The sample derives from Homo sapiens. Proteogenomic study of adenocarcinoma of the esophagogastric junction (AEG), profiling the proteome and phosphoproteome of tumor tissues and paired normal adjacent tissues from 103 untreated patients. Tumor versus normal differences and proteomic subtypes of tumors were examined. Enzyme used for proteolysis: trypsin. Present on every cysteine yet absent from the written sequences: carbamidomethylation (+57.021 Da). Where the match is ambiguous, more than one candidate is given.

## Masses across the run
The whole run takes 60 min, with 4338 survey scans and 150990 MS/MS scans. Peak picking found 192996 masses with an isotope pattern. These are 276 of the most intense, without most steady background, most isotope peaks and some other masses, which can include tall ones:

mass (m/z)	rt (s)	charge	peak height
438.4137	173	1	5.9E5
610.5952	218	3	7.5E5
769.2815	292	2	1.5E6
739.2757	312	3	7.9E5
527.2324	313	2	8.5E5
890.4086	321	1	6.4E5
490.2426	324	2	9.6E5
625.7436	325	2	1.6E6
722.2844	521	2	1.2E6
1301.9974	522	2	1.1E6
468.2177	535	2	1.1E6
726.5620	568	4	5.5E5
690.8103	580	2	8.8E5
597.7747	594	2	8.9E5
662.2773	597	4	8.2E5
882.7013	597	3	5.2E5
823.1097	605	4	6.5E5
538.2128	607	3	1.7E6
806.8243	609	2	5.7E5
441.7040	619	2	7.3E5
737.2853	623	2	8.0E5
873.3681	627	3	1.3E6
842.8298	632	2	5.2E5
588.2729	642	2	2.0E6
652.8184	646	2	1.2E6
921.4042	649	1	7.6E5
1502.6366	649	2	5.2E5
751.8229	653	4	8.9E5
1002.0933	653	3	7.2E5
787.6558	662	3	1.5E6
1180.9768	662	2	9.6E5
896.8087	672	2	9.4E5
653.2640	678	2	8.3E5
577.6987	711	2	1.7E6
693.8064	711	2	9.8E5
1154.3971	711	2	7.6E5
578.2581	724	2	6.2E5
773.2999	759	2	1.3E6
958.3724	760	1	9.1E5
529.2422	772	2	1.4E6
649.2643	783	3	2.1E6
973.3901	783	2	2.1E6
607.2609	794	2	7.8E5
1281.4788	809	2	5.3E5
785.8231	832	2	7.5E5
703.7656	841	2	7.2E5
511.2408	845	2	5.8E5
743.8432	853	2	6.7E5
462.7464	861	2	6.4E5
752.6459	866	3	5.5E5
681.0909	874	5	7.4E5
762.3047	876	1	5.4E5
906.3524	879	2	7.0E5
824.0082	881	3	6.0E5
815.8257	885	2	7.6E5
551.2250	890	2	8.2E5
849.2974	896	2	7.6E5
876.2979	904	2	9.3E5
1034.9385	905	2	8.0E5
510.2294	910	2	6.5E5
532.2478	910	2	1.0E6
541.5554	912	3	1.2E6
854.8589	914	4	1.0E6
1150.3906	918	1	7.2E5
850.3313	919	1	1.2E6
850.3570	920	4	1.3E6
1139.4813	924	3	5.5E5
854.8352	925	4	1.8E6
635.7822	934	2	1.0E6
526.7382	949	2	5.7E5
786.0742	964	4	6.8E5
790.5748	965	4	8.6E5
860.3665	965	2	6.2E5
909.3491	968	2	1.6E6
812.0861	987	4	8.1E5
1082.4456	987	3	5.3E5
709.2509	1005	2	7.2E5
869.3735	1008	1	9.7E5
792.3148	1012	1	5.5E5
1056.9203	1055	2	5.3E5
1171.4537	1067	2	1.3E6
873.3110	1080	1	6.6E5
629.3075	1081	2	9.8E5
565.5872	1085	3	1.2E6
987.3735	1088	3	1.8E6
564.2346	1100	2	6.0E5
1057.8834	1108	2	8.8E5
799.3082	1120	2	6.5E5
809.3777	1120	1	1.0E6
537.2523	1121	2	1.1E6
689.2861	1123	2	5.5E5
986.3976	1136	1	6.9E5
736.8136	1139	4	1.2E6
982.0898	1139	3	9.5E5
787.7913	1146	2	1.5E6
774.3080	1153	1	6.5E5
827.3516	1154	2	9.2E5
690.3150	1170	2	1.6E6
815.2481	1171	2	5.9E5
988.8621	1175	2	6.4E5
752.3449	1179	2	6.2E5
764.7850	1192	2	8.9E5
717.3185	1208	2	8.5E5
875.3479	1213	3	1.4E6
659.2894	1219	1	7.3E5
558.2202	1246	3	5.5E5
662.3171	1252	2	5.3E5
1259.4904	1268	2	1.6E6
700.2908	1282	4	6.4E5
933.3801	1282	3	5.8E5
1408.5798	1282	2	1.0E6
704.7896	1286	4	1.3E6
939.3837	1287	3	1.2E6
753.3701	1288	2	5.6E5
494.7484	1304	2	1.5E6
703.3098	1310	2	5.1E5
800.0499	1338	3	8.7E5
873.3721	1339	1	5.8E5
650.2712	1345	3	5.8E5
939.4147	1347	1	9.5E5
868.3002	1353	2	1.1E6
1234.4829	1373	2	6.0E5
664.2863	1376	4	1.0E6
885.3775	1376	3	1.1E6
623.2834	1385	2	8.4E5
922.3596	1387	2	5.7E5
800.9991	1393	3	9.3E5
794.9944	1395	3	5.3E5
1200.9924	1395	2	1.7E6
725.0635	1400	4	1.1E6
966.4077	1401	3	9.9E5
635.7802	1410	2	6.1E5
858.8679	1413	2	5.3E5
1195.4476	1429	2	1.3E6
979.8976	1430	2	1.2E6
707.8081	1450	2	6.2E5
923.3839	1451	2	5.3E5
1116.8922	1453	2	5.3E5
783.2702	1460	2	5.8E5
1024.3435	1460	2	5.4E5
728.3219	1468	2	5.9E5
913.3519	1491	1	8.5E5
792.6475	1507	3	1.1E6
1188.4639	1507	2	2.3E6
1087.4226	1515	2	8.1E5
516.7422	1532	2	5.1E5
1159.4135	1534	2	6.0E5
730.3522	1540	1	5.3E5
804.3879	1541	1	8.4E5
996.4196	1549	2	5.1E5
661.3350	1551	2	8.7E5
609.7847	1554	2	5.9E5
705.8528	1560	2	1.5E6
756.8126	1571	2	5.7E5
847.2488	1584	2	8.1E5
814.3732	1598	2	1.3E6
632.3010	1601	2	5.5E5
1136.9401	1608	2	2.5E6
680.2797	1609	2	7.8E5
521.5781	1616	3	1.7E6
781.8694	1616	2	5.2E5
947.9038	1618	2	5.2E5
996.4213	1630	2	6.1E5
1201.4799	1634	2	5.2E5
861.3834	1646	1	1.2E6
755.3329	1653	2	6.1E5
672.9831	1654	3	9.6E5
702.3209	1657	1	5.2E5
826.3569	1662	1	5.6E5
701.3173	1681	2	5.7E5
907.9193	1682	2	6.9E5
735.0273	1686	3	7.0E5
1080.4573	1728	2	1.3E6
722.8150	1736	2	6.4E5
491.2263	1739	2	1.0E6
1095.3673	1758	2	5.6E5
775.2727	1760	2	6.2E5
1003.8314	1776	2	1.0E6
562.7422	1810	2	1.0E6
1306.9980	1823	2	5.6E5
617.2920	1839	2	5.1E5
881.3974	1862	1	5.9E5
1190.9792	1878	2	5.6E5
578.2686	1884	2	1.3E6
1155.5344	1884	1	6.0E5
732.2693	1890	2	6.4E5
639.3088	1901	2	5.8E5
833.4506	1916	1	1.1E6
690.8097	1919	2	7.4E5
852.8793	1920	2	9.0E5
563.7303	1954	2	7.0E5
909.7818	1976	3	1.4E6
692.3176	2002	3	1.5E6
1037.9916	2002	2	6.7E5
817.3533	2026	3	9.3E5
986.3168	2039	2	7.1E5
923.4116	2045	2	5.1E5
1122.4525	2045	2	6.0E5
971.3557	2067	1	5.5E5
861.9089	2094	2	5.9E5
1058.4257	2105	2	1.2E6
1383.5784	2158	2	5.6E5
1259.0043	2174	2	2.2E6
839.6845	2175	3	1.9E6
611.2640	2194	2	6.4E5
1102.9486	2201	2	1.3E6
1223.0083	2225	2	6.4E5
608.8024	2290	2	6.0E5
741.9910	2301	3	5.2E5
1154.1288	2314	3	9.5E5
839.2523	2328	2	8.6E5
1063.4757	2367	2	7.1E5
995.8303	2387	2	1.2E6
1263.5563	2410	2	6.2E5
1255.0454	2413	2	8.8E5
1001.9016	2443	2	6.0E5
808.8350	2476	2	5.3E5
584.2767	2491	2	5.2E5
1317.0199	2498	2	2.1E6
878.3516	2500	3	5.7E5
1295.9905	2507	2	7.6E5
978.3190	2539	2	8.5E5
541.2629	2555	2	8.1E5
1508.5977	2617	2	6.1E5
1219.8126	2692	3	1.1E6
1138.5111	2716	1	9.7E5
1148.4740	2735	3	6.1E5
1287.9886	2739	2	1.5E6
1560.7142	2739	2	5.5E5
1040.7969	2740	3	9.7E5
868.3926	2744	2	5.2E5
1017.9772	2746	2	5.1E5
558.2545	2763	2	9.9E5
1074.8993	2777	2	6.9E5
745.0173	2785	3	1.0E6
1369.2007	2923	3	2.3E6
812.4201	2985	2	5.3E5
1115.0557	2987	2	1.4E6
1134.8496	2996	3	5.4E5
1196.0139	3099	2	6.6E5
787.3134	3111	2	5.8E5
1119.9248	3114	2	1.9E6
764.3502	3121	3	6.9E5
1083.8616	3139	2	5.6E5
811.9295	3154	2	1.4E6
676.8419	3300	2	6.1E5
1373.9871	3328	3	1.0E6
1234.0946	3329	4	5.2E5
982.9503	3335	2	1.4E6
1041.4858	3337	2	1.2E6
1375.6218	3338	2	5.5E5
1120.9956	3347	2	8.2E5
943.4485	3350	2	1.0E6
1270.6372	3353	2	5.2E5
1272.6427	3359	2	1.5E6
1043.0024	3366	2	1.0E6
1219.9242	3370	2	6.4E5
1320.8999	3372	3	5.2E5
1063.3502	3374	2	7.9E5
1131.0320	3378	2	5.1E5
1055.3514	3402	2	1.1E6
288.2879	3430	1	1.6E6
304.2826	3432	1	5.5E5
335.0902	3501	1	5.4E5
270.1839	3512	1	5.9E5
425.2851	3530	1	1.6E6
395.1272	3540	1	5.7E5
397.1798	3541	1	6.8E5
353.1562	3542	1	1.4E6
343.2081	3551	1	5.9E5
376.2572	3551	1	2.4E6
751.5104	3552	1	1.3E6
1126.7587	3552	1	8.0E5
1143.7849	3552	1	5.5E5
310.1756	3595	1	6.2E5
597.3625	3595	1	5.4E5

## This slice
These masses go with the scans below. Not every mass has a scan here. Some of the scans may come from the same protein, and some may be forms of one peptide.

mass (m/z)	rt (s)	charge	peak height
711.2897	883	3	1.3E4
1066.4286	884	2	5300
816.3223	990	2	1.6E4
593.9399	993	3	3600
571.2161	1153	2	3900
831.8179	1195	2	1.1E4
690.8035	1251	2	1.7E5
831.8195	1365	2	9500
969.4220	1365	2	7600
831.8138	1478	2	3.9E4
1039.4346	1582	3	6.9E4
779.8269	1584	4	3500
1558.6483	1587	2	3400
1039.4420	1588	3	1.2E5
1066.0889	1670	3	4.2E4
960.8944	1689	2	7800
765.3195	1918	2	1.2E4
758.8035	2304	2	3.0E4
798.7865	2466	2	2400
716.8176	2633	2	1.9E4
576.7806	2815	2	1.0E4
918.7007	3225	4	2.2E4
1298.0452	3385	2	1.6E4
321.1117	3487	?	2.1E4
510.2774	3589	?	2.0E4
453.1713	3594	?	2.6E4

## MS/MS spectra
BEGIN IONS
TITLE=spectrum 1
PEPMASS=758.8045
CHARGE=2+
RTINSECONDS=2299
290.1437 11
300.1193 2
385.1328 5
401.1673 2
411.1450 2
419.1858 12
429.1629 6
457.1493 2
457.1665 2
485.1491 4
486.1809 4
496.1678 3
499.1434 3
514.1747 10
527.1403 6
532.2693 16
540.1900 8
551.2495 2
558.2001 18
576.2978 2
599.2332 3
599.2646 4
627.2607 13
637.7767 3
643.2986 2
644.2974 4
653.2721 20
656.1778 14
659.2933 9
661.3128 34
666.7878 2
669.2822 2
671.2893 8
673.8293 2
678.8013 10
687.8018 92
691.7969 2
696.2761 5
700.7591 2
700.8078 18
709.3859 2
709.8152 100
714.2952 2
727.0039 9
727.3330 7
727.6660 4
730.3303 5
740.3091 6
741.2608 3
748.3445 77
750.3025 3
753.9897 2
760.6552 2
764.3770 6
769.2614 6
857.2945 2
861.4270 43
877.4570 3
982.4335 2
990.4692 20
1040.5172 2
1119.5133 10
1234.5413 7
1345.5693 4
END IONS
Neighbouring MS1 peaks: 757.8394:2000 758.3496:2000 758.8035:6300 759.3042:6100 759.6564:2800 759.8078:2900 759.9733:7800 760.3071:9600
Match: TT[+79.9663]DEELSELEDR
Confidence: likely, 70%
Other contenders: T[+79.9663]TDEELSELEDR [long shot, 25%]
These differ only in where the modification sits.
Interpreted peaks for the first candidate: 290.1437 -> y2, 300.1193 -> b3-98, 419.1858 -> y3, 429.1629 -> b4-98, 499.1434 -> a4, 527.1403 -> b4, 532.2693 -> y4, 551.2495 -> y9-18^2+, 558.2001 -> b5-98, 643.2986 -> y5-18, 656.1778 -> b5, 659.2933 -> y11-98^2+, 661.3128 -> y5, 671.2893 -> b6-98, 709.8152 -> p-98^2+, 730.3303 -> y6-18, 748.3445 -> y6, 769.2614 -> b6, 861.4270 -> y7, 990.4692 -> y8, 1119.5133 -> y9, 1234.5413 -> y10

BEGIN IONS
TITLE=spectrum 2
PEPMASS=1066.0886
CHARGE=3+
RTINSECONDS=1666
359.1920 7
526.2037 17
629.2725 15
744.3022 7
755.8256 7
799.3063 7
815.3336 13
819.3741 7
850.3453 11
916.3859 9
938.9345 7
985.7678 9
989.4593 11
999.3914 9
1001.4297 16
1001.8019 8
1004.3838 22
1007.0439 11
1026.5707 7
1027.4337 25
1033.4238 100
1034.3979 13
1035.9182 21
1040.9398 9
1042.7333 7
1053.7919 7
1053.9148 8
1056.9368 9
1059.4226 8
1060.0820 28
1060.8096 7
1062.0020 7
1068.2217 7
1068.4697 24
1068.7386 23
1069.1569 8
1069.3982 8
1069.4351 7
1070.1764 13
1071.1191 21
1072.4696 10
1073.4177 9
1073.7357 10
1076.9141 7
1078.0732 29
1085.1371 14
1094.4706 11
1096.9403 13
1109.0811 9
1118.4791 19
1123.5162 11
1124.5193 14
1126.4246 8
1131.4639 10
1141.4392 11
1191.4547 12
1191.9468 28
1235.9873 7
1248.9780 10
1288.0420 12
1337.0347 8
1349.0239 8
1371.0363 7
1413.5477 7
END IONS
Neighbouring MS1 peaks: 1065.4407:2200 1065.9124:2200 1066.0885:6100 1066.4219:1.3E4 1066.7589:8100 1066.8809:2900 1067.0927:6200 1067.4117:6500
Match: AEGLEEADTGASGCHSHPEEQPTS[+79.9663]IS[+79.9663]PSR
Confidence: toss-up, 40%
Other contenders: AEGLEEADTGASGCHSHPEEQPT[+79.9663]SIS[+79.9663]PSR [long shot, 15%]; AEGLEEADTGASGCHSHPEEQPTSIS[+79.9663]PS[+79.9663]R [long shot, 15%]; AEGLEEADTGASGCHSHPEEQPTS[+79.9663]ISPS[+79.9663]R [long shot, 15%]
These differ only in where the modification sits.
Interpreted peaks for the first candidate: 526.2037 -> y4, 629.2725 -> b6, 744.3022 -> y12^2+, 815.3336 -> b8, 916.3859 -> b9, 999.3914 -> y27^3+, 1004.3838 -> y8, 1033.4238 -> p-98^3+, 1060.0820 -> p-18^3+, 1076.9141 -> y18^2+, 1096.9403 -> b21^2+, 1131.4639 -> b12, 1191.4547 -> y21^2+, 1191.9468 -> y21^2+ isotope, 1248.9780 -> y22^2+, 1349.0239 -> y24^2+, 1413.5477 -> y25^2+

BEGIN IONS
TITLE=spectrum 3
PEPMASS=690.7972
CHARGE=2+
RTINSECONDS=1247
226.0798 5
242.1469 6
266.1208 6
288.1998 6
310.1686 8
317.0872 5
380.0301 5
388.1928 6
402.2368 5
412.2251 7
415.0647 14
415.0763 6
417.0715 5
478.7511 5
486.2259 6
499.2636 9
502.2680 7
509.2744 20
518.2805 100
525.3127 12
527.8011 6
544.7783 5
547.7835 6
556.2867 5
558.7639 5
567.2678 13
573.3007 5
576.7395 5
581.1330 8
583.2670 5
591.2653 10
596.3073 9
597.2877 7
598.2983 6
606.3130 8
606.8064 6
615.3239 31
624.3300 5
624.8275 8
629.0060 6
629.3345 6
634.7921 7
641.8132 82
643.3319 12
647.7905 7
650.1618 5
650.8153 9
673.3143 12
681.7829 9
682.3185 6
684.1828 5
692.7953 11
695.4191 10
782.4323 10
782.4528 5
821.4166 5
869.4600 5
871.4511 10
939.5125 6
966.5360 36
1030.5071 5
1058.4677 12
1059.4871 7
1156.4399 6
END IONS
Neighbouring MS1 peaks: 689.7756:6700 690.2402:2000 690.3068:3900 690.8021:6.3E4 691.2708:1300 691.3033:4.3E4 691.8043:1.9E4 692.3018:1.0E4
Match: SCS[+79.9663]PSSGIIQHK
Confidence: near certain, 99%
Interpreted peaks: 242.1469 -> internal-IQ, 317.0872 -> b3-98, 412.2251 -> y3, 415.0647 -> b3, 518.2805 -> y10-98^2+, 525.3127 -> y4, 558.7639 -> y10-17^2+, 567.2678 -> y10^2+, 581.1330 -> b5-18, 598.2983 -> y11-98^2+, 641.8132 -> p-98^2+, 695.4191 -> y6, 782.4528 -> y7, 966.5360 -> y9

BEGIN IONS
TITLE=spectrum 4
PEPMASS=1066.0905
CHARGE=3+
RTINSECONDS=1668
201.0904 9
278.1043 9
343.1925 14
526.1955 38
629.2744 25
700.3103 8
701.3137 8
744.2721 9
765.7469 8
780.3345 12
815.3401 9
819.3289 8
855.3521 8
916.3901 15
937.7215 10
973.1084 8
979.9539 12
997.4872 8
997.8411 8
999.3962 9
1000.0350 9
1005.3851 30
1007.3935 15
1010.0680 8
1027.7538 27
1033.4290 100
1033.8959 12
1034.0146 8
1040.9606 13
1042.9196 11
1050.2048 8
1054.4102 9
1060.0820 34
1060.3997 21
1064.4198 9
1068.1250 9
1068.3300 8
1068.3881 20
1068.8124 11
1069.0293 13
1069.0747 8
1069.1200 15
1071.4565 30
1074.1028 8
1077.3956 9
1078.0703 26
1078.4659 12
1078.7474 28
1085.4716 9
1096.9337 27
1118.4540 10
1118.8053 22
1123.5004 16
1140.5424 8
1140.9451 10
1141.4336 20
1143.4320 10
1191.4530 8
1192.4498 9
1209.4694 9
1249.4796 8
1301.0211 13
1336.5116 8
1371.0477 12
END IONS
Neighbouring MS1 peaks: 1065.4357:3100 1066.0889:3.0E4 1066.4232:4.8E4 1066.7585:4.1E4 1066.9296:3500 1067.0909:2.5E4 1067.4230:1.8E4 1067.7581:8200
Match: AEGLEEADTGASGCHSHPEEQPTSIS[+79.9663]PS[+79.9663]R
Confidence: long shot, 35%
Other contenders: AEGLEEADTGASGCHSHPEEQPTS[+79.9663]IS[+79.9663]PSR [long shot, 25%]; AEGLEEADTGASGCHSHPEEQPT[+79.9663]SIS[+79.9663]PSR [long shot, 10%]; AEGLEEADTGASGCHSHPEEQPTS[+79.9663]ISPS[+79.9663]R [long shot, 10%]
These differ only in where the modification sits.
Interpreted peaks for the first candidate: 201.0904 -> b2, 629.2744 -> b6, 700.3103 -> b7, 815.3401 -> b8, 855.3521 -> b17^2+, 916.3901 -> b9, 999.3962 -> y27^3+, 1033.4290 -> p-98^3+, 1060.0820 -> p-18^3+, 1060.3997 -> p-17^3+, 1068.3881 -> y18-17^2+, 1096.9337 -> b21^2+, 1140.9451 -> y20^2+, 1191.4530 -> y21^2+, 1371.0477 -> b26-17^2+

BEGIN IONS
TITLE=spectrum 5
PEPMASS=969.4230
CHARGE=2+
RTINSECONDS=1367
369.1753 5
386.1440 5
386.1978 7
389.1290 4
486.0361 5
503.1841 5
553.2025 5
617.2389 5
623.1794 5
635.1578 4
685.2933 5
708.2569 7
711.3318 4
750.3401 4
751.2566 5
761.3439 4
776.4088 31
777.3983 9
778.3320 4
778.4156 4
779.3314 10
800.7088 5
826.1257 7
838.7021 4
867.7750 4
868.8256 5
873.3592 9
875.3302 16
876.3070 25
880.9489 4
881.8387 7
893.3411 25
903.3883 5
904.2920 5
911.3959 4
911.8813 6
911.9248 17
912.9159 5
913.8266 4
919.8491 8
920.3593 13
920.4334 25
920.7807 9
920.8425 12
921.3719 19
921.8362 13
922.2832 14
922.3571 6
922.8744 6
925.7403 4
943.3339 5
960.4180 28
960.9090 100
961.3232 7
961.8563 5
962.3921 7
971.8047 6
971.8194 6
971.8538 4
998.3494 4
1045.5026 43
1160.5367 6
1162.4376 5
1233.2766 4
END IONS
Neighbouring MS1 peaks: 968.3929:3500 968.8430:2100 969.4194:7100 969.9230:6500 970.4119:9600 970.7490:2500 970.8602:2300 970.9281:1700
Match: QEKS[+79.9663]PQDPGDPVQYNR
Confidence: very likely, 90%
Interpreted peaks: 369.1753 -> b3-17, 386.1978 -> b3, 553.2025 -> b4, 776.4088 -> y6, 873.3592 -> b15-18^2+, 875.3302 -> b7-18, 876.3070 -> b7-17, 893.3411 -> b7, 920.4334 -> p-98^2+, 960.4180 -> p-18^2+, 960.9090 -> p-17^2+, 1045.5026 -> y9, 1160.5367 -> y10, 1162.4376 -> b10

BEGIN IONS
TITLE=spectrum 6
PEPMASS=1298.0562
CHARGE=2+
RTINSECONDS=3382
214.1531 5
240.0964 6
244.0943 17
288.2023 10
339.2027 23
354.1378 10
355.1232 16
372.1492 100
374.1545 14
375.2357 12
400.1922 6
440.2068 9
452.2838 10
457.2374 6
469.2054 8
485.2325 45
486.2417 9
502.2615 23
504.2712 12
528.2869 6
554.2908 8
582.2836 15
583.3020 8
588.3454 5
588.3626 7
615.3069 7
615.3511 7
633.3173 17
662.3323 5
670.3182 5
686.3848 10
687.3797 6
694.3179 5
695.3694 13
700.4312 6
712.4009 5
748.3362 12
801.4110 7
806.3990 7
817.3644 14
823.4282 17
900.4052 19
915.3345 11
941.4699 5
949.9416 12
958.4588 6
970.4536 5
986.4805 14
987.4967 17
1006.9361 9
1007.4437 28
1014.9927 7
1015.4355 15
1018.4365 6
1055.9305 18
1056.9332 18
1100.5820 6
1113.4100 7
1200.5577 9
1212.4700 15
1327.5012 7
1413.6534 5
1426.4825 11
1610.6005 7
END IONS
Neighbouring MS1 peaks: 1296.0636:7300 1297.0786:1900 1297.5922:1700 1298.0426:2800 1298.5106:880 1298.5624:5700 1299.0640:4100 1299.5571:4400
Match: NEQLPLQYLADVDT[+79.9663]S[+79.9663]DEESIR
Confidence: near certain, 99%
Interpreted peaks: 244.0943 -> b2, 288.2023 -> y2, 339.2027 -> internal-QLP, 354.1378 -> b3-18, 355.1232 -> b3-17, 372.1492 -> b3, 375.2357 -> y3, 452.2838 -> internal-QLPL, 457.2374 -> a4, 485.2325 -> b4, 502.2615 -> internal-PLQY, 504.2712 -> y4, 554.2908 -> a5, 582.2836 -> b5, 615.3069 -> y5-18, 615.3511 -> internal-PLQYL, 633.3173 -> y5, 686.3848 -> internal-PLQYLA, 695.3694 -> b6, 748.3362 -> y6, 806.3990 -> b7-17, 817.3644 -> y7-98, 823.4282 -> b7, 915.3345 -> y7, 986.4805 -> b8, 1006.9361 -> y17-98^2+, 1055.9305 -> y17^2+, 1113.4100 -> y9-98, 1212.4700 -> y10-98, 1327.5012 -> y11-98

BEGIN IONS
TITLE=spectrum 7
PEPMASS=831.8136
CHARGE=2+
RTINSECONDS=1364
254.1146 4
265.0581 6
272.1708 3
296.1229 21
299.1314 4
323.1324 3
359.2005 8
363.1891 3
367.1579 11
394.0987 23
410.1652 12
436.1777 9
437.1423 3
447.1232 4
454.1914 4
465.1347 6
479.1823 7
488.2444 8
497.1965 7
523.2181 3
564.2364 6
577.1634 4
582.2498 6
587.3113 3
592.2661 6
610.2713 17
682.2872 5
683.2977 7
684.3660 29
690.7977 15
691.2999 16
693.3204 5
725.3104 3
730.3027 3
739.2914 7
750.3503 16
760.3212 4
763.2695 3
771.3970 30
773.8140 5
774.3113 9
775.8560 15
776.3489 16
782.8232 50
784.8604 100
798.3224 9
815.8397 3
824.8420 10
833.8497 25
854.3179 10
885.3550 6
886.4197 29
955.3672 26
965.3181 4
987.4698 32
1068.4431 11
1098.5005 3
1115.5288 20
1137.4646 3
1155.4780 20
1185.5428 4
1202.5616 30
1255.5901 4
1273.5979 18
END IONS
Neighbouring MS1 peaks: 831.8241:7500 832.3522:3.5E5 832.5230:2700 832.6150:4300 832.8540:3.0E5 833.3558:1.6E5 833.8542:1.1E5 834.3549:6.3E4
Match: DS[+79.9663]PQSLTDESCSEK
Confidence: near certain, 99%
Interpreted peaks: 363.1891 -> y3, 410.1652 -> b4-98, 497.1965 -> b5-98, 523.2181 -> y4, 577.1634 -> b5-18, 610.2713 -> b6-98, 682.2872 -> y12-17^2+, 690.7977 -> y12^2+, 691.2999 -> y12^2+ isotope, 725.3104 -> y13-98^2+, 739.2914 -> y6, 774.3113 -> y13^2+, 782.8232 -> p-98^2+, 854.3179 -> y7, 955.3672 -> y8, 1068.4431 -> y9, 1137.4646 -> y10-18, 1155.4780 -> y10

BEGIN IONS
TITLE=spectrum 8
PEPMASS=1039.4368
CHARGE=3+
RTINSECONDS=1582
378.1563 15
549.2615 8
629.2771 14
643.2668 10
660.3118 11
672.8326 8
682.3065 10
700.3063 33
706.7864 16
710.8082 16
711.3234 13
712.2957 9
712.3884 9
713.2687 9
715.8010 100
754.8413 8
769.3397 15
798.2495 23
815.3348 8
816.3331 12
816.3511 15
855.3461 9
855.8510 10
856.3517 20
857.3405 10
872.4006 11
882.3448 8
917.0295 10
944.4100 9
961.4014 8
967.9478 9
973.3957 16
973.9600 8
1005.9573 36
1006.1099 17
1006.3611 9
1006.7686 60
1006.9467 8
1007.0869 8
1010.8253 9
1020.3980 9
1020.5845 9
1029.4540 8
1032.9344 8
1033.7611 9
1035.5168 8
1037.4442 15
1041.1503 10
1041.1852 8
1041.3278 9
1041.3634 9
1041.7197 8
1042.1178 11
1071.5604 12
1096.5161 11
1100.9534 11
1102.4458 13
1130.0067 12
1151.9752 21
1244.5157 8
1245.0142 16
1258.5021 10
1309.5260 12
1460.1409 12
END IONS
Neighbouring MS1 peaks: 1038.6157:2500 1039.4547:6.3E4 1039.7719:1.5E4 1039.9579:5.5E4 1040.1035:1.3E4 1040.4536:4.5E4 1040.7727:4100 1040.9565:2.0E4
Match: AEGLEEADTGASGCHSHPEEQPTSIS[+79.9663]PSR
Confidence: toss-up, 50%
Other contenders: AEGLEEADTGASGCHSHPEEQPTS[+79.9663]ISPSR [long shot, 15%]; AEGLEEADTGASGCHSHPEEQPT[+79.9663]SISPSR [long shot, 10%]; AEGLEEADTGASGCHSHPEEQPTSISPS[+79.9663]R [long shot, 10%]
These differ only in where the modification sits.
Interpreted peaks for the first candidate: 629.2771 -> b6, 682.3065 -> b7-18, 700.3063 -> b7, 815.3348 -> b8, 816.3511 -> y14^2+, 855.3461 -> b17^2+, 855.8510 -> b17^2+ isotope, 856.3517 -> b17^2+ 2nd isotope, 944.4100 -> y17-98^2+, 973.3957 -> b10, 1006.7686 -> p-98^3+, 1033.7611 -> p-17^3+, 1100.9534 -> y20^2+, 1244.5157 -> y23^2+, 1245.0142 -> y23^2+ isotope

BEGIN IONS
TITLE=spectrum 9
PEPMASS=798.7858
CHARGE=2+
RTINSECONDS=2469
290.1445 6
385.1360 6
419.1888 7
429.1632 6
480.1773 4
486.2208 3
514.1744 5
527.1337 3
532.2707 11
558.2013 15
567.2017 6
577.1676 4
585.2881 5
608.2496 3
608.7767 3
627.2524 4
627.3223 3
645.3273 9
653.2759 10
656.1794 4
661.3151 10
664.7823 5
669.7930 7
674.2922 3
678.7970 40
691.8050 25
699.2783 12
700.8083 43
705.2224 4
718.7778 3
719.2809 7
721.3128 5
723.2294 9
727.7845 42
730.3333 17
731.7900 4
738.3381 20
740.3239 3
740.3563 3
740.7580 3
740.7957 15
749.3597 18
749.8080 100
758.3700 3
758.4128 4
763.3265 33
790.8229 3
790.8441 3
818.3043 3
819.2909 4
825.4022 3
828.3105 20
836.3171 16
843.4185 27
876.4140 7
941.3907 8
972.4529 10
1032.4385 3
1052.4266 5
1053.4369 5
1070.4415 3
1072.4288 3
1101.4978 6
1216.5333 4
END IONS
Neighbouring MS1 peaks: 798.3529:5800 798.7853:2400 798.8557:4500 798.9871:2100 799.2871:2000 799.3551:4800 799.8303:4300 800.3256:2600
Match: TT[+79.9663]DEELS[+79.9663]ELEDR
Confidence: likely, 75%
Other contenders: T[+79.9663]TDEELS[+79.9663]ELEDR [long shot, 20%]
These differ only in where the modification sits.
Interpreted peaks for the first candidate: 290.1445 -> y2, 419.1888 -> y3, 429.1632 -> b4-98, 527.1337 -> b4, 532.2707 -> y4, 558.2013 -> b5-98, 608.7767 -> y10-98^2+, 656.1794 -> b5, 661.3151 -> y5, 699.2783 -> y11-98^2+, 730.3333 -> y6-98, 749.8080 -> p-98^2+, 828.3105 -> y6, 843.4185 -> y7-98, 941.3907 -> y7, 972.4529 -> y8-98, 1052.4266 -> y8-18, 1053.4369 -> y8-18 isotope, 1070.4415 -> y8, 1101.4978 -> y9-98, 1216.5333 -> y10-98

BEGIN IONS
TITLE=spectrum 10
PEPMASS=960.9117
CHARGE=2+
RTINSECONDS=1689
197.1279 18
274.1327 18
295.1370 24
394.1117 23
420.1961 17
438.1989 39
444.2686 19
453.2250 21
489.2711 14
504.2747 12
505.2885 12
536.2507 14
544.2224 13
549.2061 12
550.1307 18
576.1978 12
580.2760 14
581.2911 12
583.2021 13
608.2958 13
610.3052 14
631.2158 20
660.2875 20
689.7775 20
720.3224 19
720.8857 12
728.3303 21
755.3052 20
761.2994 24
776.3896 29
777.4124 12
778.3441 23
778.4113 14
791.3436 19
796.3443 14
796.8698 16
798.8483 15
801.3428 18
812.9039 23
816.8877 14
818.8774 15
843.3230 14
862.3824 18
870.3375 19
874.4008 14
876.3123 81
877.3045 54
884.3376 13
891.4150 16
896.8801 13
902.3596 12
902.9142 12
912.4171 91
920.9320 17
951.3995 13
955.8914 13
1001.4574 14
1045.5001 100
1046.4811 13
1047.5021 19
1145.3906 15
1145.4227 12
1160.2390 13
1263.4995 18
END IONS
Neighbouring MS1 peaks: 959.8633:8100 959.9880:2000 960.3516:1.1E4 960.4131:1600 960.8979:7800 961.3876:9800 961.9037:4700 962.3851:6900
Compared with scan 5, the neutral mass is about 17.02 Da lighter. Recurring here: that scan's y9. Shifted by that mass: that scan's b7 to 876.3123, b10 to 1145.4227.
Match: [-17.0265]-QEKS[+79.9663]PQDPGDPVQYNR
Confidence: very likely, 90%
Interpreted peaks: 438.1989 -> b4-98, 580.2760 -> y4, 761.2994 -> b6, 776.3896 -> y6, 778.3441 -> b7-98, 874.4008 -> y7-17, 876.3123 -> b7, 891.4150 -> y7, 896.8801 -> y15-17^2+, 1045.5001 -> y9, 1145.4227 -> b10

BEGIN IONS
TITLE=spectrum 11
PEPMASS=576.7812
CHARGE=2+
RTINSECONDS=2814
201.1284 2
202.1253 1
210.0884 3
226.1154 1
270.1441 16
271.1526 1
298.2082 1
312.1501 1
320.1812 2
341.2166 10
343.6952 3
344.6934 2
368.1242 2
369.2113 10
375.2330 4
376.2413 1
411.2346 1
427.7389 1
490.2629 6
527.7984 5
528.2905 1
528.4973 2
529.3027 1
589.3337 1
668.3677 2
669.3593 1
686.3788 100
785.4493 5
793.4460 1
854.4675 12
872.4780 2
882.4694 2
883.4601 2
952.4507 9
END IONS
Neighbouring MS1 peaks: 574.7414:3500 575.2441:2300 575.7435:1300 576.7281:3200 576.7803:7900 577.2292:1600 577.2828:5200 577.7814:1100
Match: SLS[+79.9663]VPVDLSR
Confidence: near certain, 98%
Interpreted peaks: 270.1441 -> b3-98, 343.6952 -> y6^2+, 368.1242 -> b3, 369.2113 -> b4-98, 375.2330 -> y3, 427.7389 -> y8-98^2+, 490.2629 -> y4, 527.7984 -> p-98^2+, 589.3337 -> y5, 668.3677 -> y6-18, 669.3593 -> y6-17, 686.3788 -> y6, 785.4493 -> y7, 793.4460 -> b8-98, 854.4675 -> y8-98, 952.4507 -> y8

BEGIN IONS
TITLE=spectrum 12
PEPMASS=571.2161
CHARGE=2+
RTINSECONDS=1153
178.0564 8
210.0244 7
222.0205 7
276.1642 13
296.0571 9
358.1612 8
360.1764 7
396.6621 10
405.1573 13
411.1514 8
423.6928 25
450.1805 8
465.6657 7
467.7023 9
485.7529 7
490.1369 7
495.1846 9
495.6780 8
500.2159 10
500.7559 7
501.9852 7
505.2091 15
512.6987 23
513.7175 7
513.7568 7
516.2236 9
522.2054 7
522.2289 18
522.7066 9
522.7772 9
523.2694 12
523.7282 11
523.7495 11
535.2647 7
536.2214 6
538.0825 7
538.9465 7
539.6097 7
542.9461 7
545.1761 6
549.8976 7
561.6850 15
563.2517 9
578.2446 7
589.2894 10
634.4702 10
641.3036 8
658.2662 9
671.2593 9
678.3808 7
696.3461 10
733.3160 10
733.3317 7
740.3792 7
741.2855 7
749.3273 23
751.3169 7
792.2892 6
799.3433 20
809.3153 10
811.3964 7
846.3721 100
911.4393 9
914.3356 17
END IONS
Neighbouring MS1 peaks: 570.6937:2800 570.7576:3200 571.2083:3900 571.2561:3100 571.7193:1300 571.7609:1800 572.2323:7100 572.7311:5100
Match: S[+79.9663]QPCDLDAR
Confidence: toss-up, 40%
Interpreted peaks: 423.6928 -> y7^2+, 522.2289 -> p-98^2+, 589.2894 -> y5, 749.3273 -> y6, 846.3721 -> y7

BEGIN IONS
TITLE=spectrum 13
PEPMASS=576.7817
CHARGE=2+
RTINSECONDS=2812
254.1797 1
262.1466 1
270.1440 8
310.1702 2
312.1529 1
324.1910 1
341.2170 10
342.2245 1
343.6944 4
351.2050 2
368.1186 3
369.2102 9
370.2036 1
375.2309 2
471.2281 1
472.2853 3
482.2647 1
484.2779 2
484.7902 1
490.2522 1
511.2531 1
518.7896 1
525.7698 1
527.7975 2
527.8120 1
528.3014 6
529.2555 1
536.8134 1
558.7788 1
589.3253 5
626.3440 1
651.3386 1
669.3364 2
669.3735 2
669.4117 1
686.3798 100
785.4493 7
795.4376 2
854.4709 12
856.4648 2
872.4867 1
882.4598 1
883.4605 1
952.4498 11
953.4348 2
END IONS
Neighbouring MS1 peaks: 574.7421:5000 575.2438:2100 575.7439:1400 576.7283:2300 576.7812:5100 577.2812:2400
The same precursor as scan 11 and at about the same time. The peaks in common include that scan's b3, y3, y4, y5, y6, y6^2+, y7 and y8.
Match: SLS[+79.9663]VPVDLSR
Confidence: near certain, 98%
Interpreted peaks: 262.1466 -> y2, 270.1440 -> b3-98, 312.1529 -> internal-PVD, 343.6944 -> y6^2+, 368.1186 -> b3, 369.2102 -> b4-98, 375.2309 -> y3, 484.2779 -> y9-98^2+, 490.2522 -> y4, 527.7975 -> p-98^2+, 589.3253 -> y5, 686.3798 -> y6, 785.4493 -> y7, 854.4709 -> y8-98, 952.4498 -> y8

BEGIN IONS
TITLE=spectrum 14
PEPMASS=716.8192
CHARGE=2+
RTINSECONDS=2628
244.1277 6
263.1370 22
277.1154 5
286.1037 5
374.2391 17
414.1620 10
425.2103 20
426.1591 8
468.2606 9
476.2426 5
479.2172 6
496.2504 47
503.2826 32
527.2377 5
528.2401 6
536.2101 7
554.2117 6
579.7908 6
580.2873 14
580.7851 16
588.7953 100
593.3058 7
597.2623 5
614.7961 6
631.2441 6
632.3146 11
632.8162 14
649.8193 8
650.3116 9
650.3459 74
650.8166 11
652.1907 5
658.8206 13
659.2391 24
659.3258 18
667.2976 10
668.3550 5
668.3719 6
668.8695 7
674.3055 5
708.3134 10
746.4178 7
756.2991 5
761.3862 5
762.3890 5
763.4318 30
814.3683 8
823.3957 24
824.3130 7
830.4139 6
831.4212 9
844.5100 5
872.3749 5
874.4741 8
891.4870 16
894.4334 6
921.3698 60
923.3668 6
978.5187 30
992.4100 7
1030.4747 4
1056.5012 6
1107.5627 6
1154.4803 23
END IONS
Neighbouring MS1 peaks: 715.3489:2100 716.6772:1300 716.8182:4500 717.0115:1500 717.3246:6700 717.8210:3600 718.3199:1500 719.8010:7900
Match: ASS[+79.9663]ESQIFELNK
Confidence: very likely, 90%
Other contenders: AS[+79.9663]SESQIFELNK [long shot, 10%]
These differ only in where the modification sits.
Interpreted peaks for the first candidate: 244.1277 -> y2-17, 277.1154 -> internal-FE, 374.2391 -> y3, 503.2826 -> y4, 588.7953 -> y10-98^2+, 632.3146 -> y11-98^2+, 632.8162 -> y11-98^2+ isotope, 650.3459 -> y5, 652.1907 -> b6-18, 708.3134 -> p-17^2+, 763.4318 -> y6, 874.4741 -> y7-17, 891.4870 -> y7, 978.5187 -> y8, 1107.5627 -> y9, 1154.4803 -> b10-18

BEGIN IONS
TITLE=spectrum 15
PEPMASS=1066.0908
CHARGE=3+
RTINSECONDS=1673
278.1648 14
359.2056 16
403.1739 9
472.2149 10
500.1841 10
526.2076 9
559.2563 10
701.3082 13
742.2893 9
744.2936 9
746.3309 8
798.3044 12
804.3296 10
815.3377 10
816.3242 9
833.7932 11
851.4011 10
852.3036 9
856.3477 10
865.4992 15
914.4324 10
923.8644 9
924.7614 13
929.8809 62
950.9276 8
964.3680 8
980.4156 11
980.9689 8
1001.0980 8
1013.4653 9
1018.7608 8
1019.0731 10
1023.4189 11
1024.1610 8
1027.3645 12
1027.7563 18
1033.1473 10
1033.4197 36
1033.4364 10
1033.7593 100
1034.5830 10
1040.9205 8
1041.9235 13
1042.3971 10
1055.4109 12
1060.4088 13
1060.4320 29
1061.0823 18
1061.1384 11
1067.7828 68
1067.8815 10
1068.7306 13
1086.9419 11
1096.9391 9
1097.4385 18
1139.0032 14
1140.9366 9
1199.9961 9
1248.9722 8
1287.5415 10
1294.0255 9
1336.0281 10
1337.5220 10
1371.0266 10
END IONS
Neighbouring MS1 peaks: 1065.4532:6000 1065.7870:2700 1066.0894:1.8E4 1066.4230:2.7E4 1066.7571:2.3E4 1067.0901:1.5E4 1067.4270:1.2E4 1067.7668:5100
Match: AEGLEEADTGASGCHSHPEEQPTS[+79.9663]IS[+79.9663]PSR
Confidence: toss-up, 50%
Other contenders: AEGLEEADTGASGCHSHPEEQPT[+79.9663]SIS[+79.9663]PSR [long shot, 35%]
These differ only in where the modification sits.
Interpreted peaks for the first candidate: 359.2056 -> y3, 744.2936 -> y12^2+, 815.3377 -> b8, 1033.4364 -> p-98^3+, 1060.4088 -> p-17^3+, 1096.9391 -> b21^2+, 1097.4385 -> b21^2+ isotope, 1140.9366 -> y20^2+, 1199.9961 -> y22-98^2+, 1248.9722 -> y22^2+, 1336.0281 -> b25^2+

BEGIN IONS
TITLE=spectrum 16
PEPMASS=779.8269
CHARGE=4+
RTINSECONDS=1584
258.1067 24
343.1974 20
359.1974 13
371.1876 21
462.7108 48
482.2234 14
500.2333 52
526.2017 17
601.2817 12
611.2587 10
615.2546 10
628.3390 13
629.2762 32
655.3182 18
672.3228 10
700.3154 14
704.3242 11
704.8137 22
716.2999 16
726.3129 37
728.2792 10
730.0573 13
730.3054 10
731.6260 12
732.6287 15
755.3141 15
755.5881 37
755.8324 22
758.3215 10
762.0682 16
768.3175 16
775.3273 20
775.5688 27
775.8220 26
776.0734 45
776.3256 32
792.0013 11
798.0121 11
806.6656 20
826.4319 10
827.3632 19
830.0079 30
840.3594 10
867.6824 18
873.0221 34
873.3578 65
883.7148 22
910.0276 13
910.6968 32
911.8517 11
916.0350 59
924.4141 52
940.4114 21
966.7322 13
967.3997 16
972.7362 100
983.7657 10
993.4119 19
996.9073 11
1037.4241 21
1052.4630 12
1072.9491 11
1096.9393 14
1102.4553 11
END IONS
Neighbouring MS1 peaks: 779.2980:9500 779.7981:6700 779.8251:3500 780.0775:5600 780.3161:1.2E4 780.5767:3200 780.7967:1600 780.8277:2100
Match: AEGLEEADTGASGCHSHPEEQPTSIS[+79.9663]PSR
Confidence: very likely, 95%
Interpreted peaks: 258.1067 -> b3, 343.1974 -> a4, 359.1974 -> y3, 371.1876 -> b4, 462.7108 -> y8^2+, 482.2234 -> b5-18, 500.2333 -> b5, 526.2017 -> y4, 601.2817 -> a6, 611.2587 -> b6-18, 628.3390 -> y6-98, 629.2762 -> b6, 655.3182 -> y12-98^2+, 700.3154 -> b7, 726.3129 -> y6, 731.6260 -> b21^3+, 762.0682 -> y28^4+, 775.3273 -> p-18^4+, 775.5688 -> p-17^4+, 775.8220 -> p-17^4+ isotope, 776.0734 -> p-17^4+ 2nd isotope, 776.3256 -> p-17^4+ 3rd isotope, 826.4319 -> y8-98, 827.3632 -> y7, 830.0079 -> y23^3+, 873.0221 -> y24^3+, 873.3578 -> y24^3+ isotope, 916.0350 -> y25^3+, 924.4141 -> y8, 972.7362 -> y27^3+, 993.4119 -> y17^2+, 1052.4630 -> y9, 1096.9393 -> b21^2+

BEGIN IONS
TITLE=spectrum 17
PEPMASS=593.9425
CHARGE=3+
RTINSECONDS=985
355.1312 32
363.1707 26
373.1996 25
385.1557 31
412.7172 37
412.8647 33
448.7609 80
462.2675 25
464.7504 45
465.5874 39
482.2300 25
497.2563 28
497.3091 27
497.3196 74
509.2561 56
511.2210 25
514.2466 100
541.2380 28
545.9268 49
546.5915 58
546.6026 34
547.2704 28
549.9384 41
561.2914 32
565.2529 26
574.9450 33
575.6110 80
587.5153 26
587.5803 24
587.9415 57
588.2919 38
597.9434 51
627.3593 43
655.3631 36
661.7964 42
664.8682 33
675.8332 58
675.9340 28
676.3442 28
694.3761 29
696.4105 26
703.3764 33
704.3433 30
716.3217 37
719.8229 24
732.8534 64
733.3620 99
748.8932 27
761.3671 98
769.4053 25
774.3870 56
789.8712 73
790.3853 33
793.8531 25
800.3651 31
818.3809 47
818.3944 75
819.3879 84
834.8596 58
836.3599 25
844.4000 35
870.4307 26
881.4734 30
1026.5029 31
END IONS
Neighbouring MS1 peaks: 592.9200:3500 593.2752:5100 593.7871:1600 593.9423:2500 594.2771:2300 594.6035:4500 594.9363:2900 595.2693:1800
Match: GSGGGGGPQVPHQS[+79.9663]PPKR
Confidence: very likely, 90%
Interpreted peaks: 355.1312 -> b6-18, 464.7504 -> y8-98^2+, 497.3196 -> y4, 545.9268 -> y16^3+, 561.2914 -> p-98^3+, 587.9415 -> p-18^3+, 655.3631 -> y12-98^2+, 675.8332 -> y11^2+, 704.3433 -> y12^2+, 732.8534 -> y13^2+, 761.3671 -> y14^2+, 769.4053 -> y16-98^2+, 789.8712 -> y15^2+, 818.3944 -> y16^2+, 1026.5029 -> y8

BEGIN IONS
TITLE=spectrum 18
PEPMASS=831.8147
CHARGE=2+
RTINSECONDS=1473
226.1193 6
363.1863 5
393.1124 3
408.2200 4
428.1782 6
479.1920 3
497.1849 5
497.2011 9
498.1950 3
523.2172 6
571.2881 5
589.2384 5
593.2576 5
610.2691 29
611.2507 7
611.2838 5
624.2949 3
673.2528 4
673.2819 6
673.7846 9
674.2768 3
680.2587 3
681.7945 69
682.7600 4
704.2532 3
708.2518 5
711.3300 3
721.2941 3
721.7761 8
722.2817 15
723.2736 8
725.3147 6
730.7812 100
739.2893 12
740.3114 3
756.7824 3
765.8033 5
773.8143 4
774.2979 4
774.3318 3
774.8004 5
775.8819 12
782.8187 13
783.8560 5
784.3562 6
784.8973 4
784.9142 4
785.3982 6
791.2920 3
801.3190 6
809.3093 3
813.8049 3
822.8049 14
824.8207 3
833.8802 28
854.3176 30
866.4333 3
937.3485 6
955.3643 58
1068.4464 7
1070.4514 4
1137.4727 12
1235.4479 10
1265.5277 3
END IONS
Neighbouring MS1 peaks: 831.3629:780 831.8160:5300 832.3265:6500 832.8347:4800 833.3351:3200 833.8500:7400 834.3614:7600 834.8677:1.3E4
Same precursor as scan 7, but 2 min later. A modification may sit on another residue here, which would move the fragments between the two sites. Shared peaks include that scan's y3, y4, y6, y7, y8, y9 and y13^2+.
Match: DSPQS[+79.9663]LTDESCSEK
Confidence: near certain, 99%
Interpreted peaks: 226.1193 -> internal-PQ, 363.1863 -> y3, 393.1124 -> internal-PQS[+79.9663], 428.1782 -> b4, 497.2011 -> b5-98, 523.2172 -> y4, 673.2528 -> y11-18^2+, 680.2587 -> a6, 681.7945 -> y12-98^2+, 708.2518 -> b6, 711.3300 -> b7-98, 721.7761 -> y12-18^2+, 725.3147 -> y13-98^2+, 730.7812 -> y12^2+, 739.2893 -> y6, 774.2979 -> y13^2+, 774.8004 -> y13^2+ isotope, 782.8187 -> p-98^2+, 791.2920 -> b7-18, 809.3093 -> b7, 822.8049 -> p-18^2+, 854.3176 -> y7, 937.3485 -> y8-18, 955.3643 -> y8, 1068.4464 -> y9, 1137.4727 -> y10-98, 1235.4479 -> y10, 1265.5277 -> y11-98

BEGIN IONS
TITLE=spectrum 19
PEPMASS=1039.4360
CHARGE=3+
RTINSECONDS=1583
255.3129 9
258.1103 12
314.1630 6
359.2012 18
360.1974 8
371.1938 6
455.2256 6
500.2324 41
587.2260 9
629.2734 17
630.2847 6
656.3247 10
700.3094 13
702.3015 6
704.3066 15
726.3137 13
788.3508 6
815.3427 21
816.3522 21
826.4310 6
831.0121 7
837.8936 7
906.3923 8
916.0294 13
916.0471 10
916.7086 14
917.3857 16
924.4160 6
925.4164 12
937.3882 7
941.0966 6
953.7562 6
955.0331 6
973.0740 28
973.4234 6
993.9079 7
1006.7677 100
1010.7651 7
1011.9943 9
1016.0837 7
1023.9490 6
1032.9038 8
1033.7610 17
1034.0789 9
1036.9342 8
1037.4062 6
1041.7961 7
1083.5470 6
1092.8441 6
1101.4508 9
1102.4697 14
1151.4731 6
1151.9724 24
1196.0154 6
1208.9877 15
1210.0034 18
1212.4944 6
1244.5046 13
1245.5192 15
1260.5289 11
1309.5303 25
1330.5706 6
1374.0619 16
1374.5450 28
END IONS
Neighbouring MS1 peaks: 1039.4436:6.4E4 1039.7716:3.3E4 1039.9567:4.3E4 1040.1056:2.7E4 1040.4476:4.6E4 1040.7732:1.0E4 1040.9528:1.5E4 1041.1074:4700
Same neutral mass as scan 16, at another charge and at about the same time. Recurring here: scan 16's b3, b4, b5, b6, b7, y3, y6 and y8.
Match: AEGLEEADTGASGCHSHPEEQPTSIS[+79.9663]PSR
Confidence: very likely, 85%
Other contenders: AEGLEEADTGASGCHSHPEEQPTS[+79.9663]ISPSR [long shot, 10%]
These differ only in where the modification sits.
Interpreted peaks for the first candidate: 258.1103 -> b3, 359.2012 -> y3, 371.1938 -> b4, 500.2324 -> b5, 629.2734 -> b6, 700.3094 -> b7, 704.3066 -> y12^2+, 726.3137 -> y6, 815.3427 -> b8, 816.3522 -> y14^2+, 826.4310 -> y8-98, 906.3923 -> y8-18, 924.4160 -> y8, 1006.7677 -> p-98^3+, 1032.9038 -> b20^2+, 1033.7610 -> p-17^3+, 1036.9342 -> y18^2+, 1083.5470 -> y10-98, 1151.4731 -> y21^2+, 1208.9877 -> y22^2+, 1244.5046 -> y23^2+

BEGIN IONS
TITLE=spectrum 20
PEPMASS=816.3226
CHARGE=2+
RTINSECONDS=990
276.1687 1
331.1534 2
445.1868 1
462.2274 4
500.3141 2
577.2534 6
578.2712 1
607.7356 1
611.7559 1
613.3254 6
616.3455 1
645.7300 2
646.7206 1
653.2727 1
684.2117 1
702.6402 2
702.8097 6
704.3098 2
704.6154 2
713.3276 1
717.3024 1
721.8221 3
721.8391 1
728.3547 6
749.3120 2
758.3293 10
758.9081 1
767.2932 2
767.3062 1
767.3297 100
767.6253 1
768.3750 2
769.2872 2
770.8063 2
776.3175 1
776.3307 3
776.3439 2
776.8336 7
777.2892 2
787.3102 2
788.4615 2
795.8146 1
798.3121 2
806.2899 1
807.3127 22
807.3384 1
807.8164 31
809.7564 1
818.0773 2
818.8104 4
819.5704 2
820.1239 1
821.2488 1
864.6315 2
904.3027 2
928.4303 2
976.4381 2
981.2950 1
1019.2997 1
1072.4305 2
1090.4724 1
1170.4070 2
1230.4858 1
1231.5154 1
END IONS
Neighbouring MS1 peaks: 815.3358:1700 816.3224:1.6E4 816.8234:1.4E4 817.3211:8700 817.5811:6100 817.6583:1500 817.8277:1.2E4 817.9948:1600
Match: EVLRDDCS[+79.9663]DGETR
Confidence: near certain, 99%
Interpreted peaks: 276.1687 -> y2, 462.2274 -> y4, 577.2534 -> y5, 613.3254 -> b5, 645.7300 -> y10^2+, 653.2727 -> y11-98^2+, 702.8097 -> y12-98^2+, 728.3547 -> b6, 767.3297 -> p-98^2+, 807.3127 -> p-18^2+, 807.8164 -> p-17^2+, 1019.2997 -> y8, 1072.4305 -> b9-98, 1170.4070 -> b9

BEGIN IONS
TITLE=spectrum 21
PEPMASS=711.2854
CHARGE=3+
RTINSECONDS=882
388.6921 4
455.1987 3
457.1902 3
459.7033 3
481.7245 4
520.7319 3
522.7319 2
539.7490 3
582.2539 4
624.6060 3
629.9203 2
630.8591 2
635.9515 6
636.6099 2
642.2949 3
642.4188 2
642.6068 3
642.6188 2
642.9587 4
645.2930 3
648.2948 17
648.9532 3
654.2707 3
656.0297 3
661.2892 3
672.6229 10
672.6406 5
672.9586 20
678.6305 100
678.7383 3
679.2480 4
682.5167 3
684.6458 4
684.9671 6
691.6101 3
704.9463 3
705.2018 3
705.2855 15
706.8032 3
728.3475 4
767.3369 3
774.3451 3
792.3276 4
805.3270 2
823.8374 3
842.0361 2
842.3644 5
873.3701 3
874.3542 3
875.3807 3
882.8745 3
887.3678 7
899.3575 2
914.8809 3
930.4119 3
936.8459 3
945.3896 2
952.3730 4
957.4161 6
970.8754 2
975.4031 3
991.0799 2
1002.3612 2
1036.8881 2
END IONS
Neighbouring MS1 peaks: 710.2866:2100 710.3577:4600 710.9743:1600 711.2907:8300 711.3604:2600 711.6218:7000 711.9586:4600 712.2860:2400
Match: EVLRDDCS[+79.9663]DGETREENK
Confidence: very likely, 85%
Interpreted peaks: 388.6921 -> y6^2+, 481.7245 -> y8^2+, 678.6305 -> p-98^3+, 678.7383 -> b11^2+, 705.2855 -> p-18^3+, 728.3475 -> b6, 887.3678 -> b15-98^2+, 952.3730 -> y15^2+, 957.4161 -> b8-98

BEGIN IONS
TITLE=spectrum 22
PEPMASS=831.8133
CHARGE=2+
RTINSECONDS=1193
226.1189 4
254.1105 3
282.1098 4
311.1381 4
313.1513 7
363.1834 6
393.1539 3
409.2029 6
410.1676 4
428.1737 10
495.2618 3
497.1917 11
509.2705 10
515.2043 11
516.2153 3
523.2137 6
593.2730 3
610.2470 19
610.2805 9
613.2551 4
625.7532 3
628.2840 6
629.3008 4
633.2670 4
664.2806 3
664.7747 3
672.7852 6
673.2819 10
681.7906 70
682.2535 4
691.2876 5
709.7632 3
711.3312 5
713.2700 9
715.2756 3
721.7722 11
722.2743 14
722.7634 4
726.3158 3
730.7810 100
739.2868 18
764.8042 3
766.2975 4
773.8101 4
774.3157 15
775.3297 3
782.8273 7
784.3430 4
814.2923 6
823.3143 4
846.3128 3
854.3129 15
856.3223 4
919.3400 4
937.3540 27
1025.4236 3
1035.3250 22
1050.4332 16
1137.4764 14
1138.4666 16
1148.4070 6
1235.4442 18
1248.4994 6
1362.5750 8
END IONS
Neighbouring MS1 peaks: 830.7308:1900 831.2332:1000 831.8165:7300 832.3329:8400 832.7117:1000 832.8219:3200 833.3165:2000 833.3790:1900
The same precursor as scan 7, but 3 min earlier. A modification may sit on another residue here, which would move the fragments between the two sites. The peaks in common include scan 7's y3, y4, y6 and y7.
Match: DSPQSLT[+79.9663]DESCSEK
Confidence: near certain, 99%
Interpreted peaks: 226.1189 -> internal-PQ, 282.1098 -> b3-18, 363.1834 -> y3, 410.1676 -> b4-18, 428.1737 -> b4, 497.1917 -> b5-18, 515.2043 -> b5, 523.2137 -> y4, 610.2470 -> y5, 610.2805 -> b6-18, 628.2840 -> b6, 633.2670 -> y11-98^2+, 681.7906 -> y12-98^2+, 682.2535 -> y11^2+, 711.3312 -> b7-98, 721.7722 -> y12-18^2+, 722.2743 -> internal-PQSLT[+79.9663]D, 730.7810 -> y12^2+, 739.2868 -> y6, 782.8273 -> p-98^2+, 854.3129 -> y7, 937.3540 -> y8-98, 1035.3250 -> y8, 1050.4332 -> y9-98, 1137.4764 -> y10-98, 1148.4070 -> y9, 1235.4442 -> y10, 1362.5750 -> y12-98

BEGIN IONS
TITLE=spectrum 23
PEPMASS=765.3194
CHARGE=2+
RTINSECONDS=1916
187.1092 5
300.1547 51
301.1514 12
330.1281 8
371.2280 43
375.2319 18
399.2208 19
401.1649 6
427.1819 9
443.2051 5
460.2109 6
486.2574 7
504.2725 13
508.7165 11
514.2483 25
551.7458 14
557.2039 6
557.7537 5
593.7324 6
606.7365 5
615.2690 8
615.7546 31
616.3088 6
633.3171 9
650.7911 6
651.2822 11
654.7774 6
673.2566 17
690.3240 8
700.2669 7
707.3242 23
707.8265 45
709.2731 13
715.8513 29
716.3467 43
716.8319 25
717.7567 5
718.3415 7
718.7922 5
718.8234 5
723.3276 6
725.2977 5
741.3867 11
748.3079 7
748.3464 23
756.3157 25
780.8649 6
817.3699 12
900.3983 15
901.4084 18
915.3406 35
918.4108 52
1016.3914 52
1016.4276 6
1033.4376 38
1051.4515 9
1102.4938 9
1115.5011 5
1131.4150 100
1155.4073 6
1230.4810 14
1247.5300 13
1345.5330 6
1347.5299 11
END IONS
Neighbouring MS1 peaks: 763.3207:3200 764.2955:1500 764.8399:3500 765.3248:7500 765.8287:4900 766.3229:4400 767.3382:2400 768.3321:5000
Against scan 6, this peptide measures about 1065.47 Da lighter. The peaks in common include that scan's y3, y4, y5, y6 and y7.
Match: LADVDTS[+79.9663]DEESIR
Confidence: near certain, 98%
Interpreted peaks: 300.1547 -> b3, 330.1281 -> internal-DVD, 371.2280 -> a4, 375.2319 -> y3, 399.2208 -> b4, 401.1649 -> internal-ADVD, 486.2574 -> y4-18, 504.2725 -> y4, 514.2483 -> b5, 557.2039 -> y9-18^2+, 606.7365 -> y10-18^2+, 615.7546 -> y10^2+, 633.3171 -> y5, 673.2566 -> y11^2+, 700.2669 -> y12-17^2+, 748.3464 -> y6, 756.3157 -> p-18^2+, 817.3699 -> y7-98, 915.3406 -> y7, 918.4108 -> y8-98, 1016.3914 -> y8, 1033.4376 -> y9-98, 1131.4150 -> y9, 1155.4073 -> b10, 1230.4810 -> y10, 1247.5300 -> y11-98

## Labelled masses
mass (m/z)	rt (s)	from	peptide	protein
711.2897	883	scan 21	EVLRDDCS[+79.9663]DGETREENK	ZNF655
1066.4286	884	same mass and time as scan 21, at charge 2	EVLRDDCS[+79.9663]DGETREENK	ZNF655
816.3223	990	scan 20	EVLRDDCS[+79.9663]DGETR	ZNF655
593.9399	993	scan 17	GSGGGGGPQVPHQS[+79.9663]PPKR	FAM53C
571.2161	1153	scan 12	S[+79.9663]QPCDLDAR (only a guess)	FAM53C, if the peptide is right
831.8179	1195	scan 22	DSPQSLT[+79.9663]DESCSEK	MLPH
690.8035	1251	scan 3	SCS[+79.9663]PSSGIIQHK	ZNF655 (or a close relative)
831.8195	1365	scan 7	DS[+79.9663]PQSLTDESCSEK	MLPH
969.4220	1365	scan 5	QEKS[+79.9663]PQDPGDPVQYNR	MLPH
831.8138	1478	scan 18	DSPQS[+79.9663]LTDESCSEK	MLPH
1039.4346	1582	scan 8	AEGLEEADTGASGCHSHPEEQPTSIS[+79.9663]PSR (site uncertain)	MLPH
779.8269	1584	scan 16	AEGLEEADTGASGCHSHPEEQPTSIS[+79.9663]PSR	MLPH
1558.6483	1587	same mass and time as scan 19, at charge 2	AEGLEEADTGASGCHSHPEEQPTSIS[+79.9663]PSR (site uncertain)	MLPH
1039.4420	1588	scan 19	AEGLEEADTGASGCHSHPEEQPTSIS[+79.9663]PSR (site uncertain)	MLPH
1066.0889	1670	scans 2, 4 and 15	AEGLEEADTGASGCHSHPEEQPTS[+79.9663]IS[+79.9663]PSR (site uncertain)	MLPH
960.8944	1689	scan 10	[-17.0265]-QEKS[+79.9663]PQDPGDPVQYNR	MLPH
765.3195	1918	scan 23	LADVDTS[+79.9663]DEESIR	MLPH
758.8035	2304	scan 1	TT[+79.9663]DEELSELEDR (site uncertain)	MLPH
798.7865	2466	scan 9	TT[+79.9663]DEELS[+79.9663]ELEDR (site uncertain)	MLPH
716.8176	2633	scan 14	ASS[+79.9663]ESQIFELNK (site uncertain)	MLPH
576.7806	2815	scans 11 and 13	SLS[+79.9663]VPVDLSR	FAM53C
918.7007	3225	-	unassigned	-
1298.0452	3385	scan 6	NEQLPLQYLADVDT[+79.9663]S[+79.9663]DEESIR	MLPH
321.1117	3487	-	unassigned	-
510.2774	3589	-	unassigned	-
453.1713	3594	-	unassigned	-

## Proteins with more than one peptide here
- Scans 1, 2, 5, 6, 7, 8, 9, 10, 14, 15, 16, 18, 19, 22 and 23: 7 peptides of Melanophilin (MLPH, Q9BV36). These scans cover residues 222-235, 241-269, 300-320, 335-346 and 441-468 of its 600 residues. Scan 4 may belong here too.
- Scans 3, 20 and 21: 3 peptides of Isoform 3 of Zinc finger protein 655 (ZNF655, Q8N720-3). These scans cover residues 73-89 and 318-329 of its 526 residues. 1 of the peptides could also come from a close relative.
- Scans 11, 13 and 17: 2 peptides of Protein FAM53C (FAM53C, Q9NYF3). These scans cover residues 120-129 and 149-166 of its 392 residues. Scan 12 may belong here too.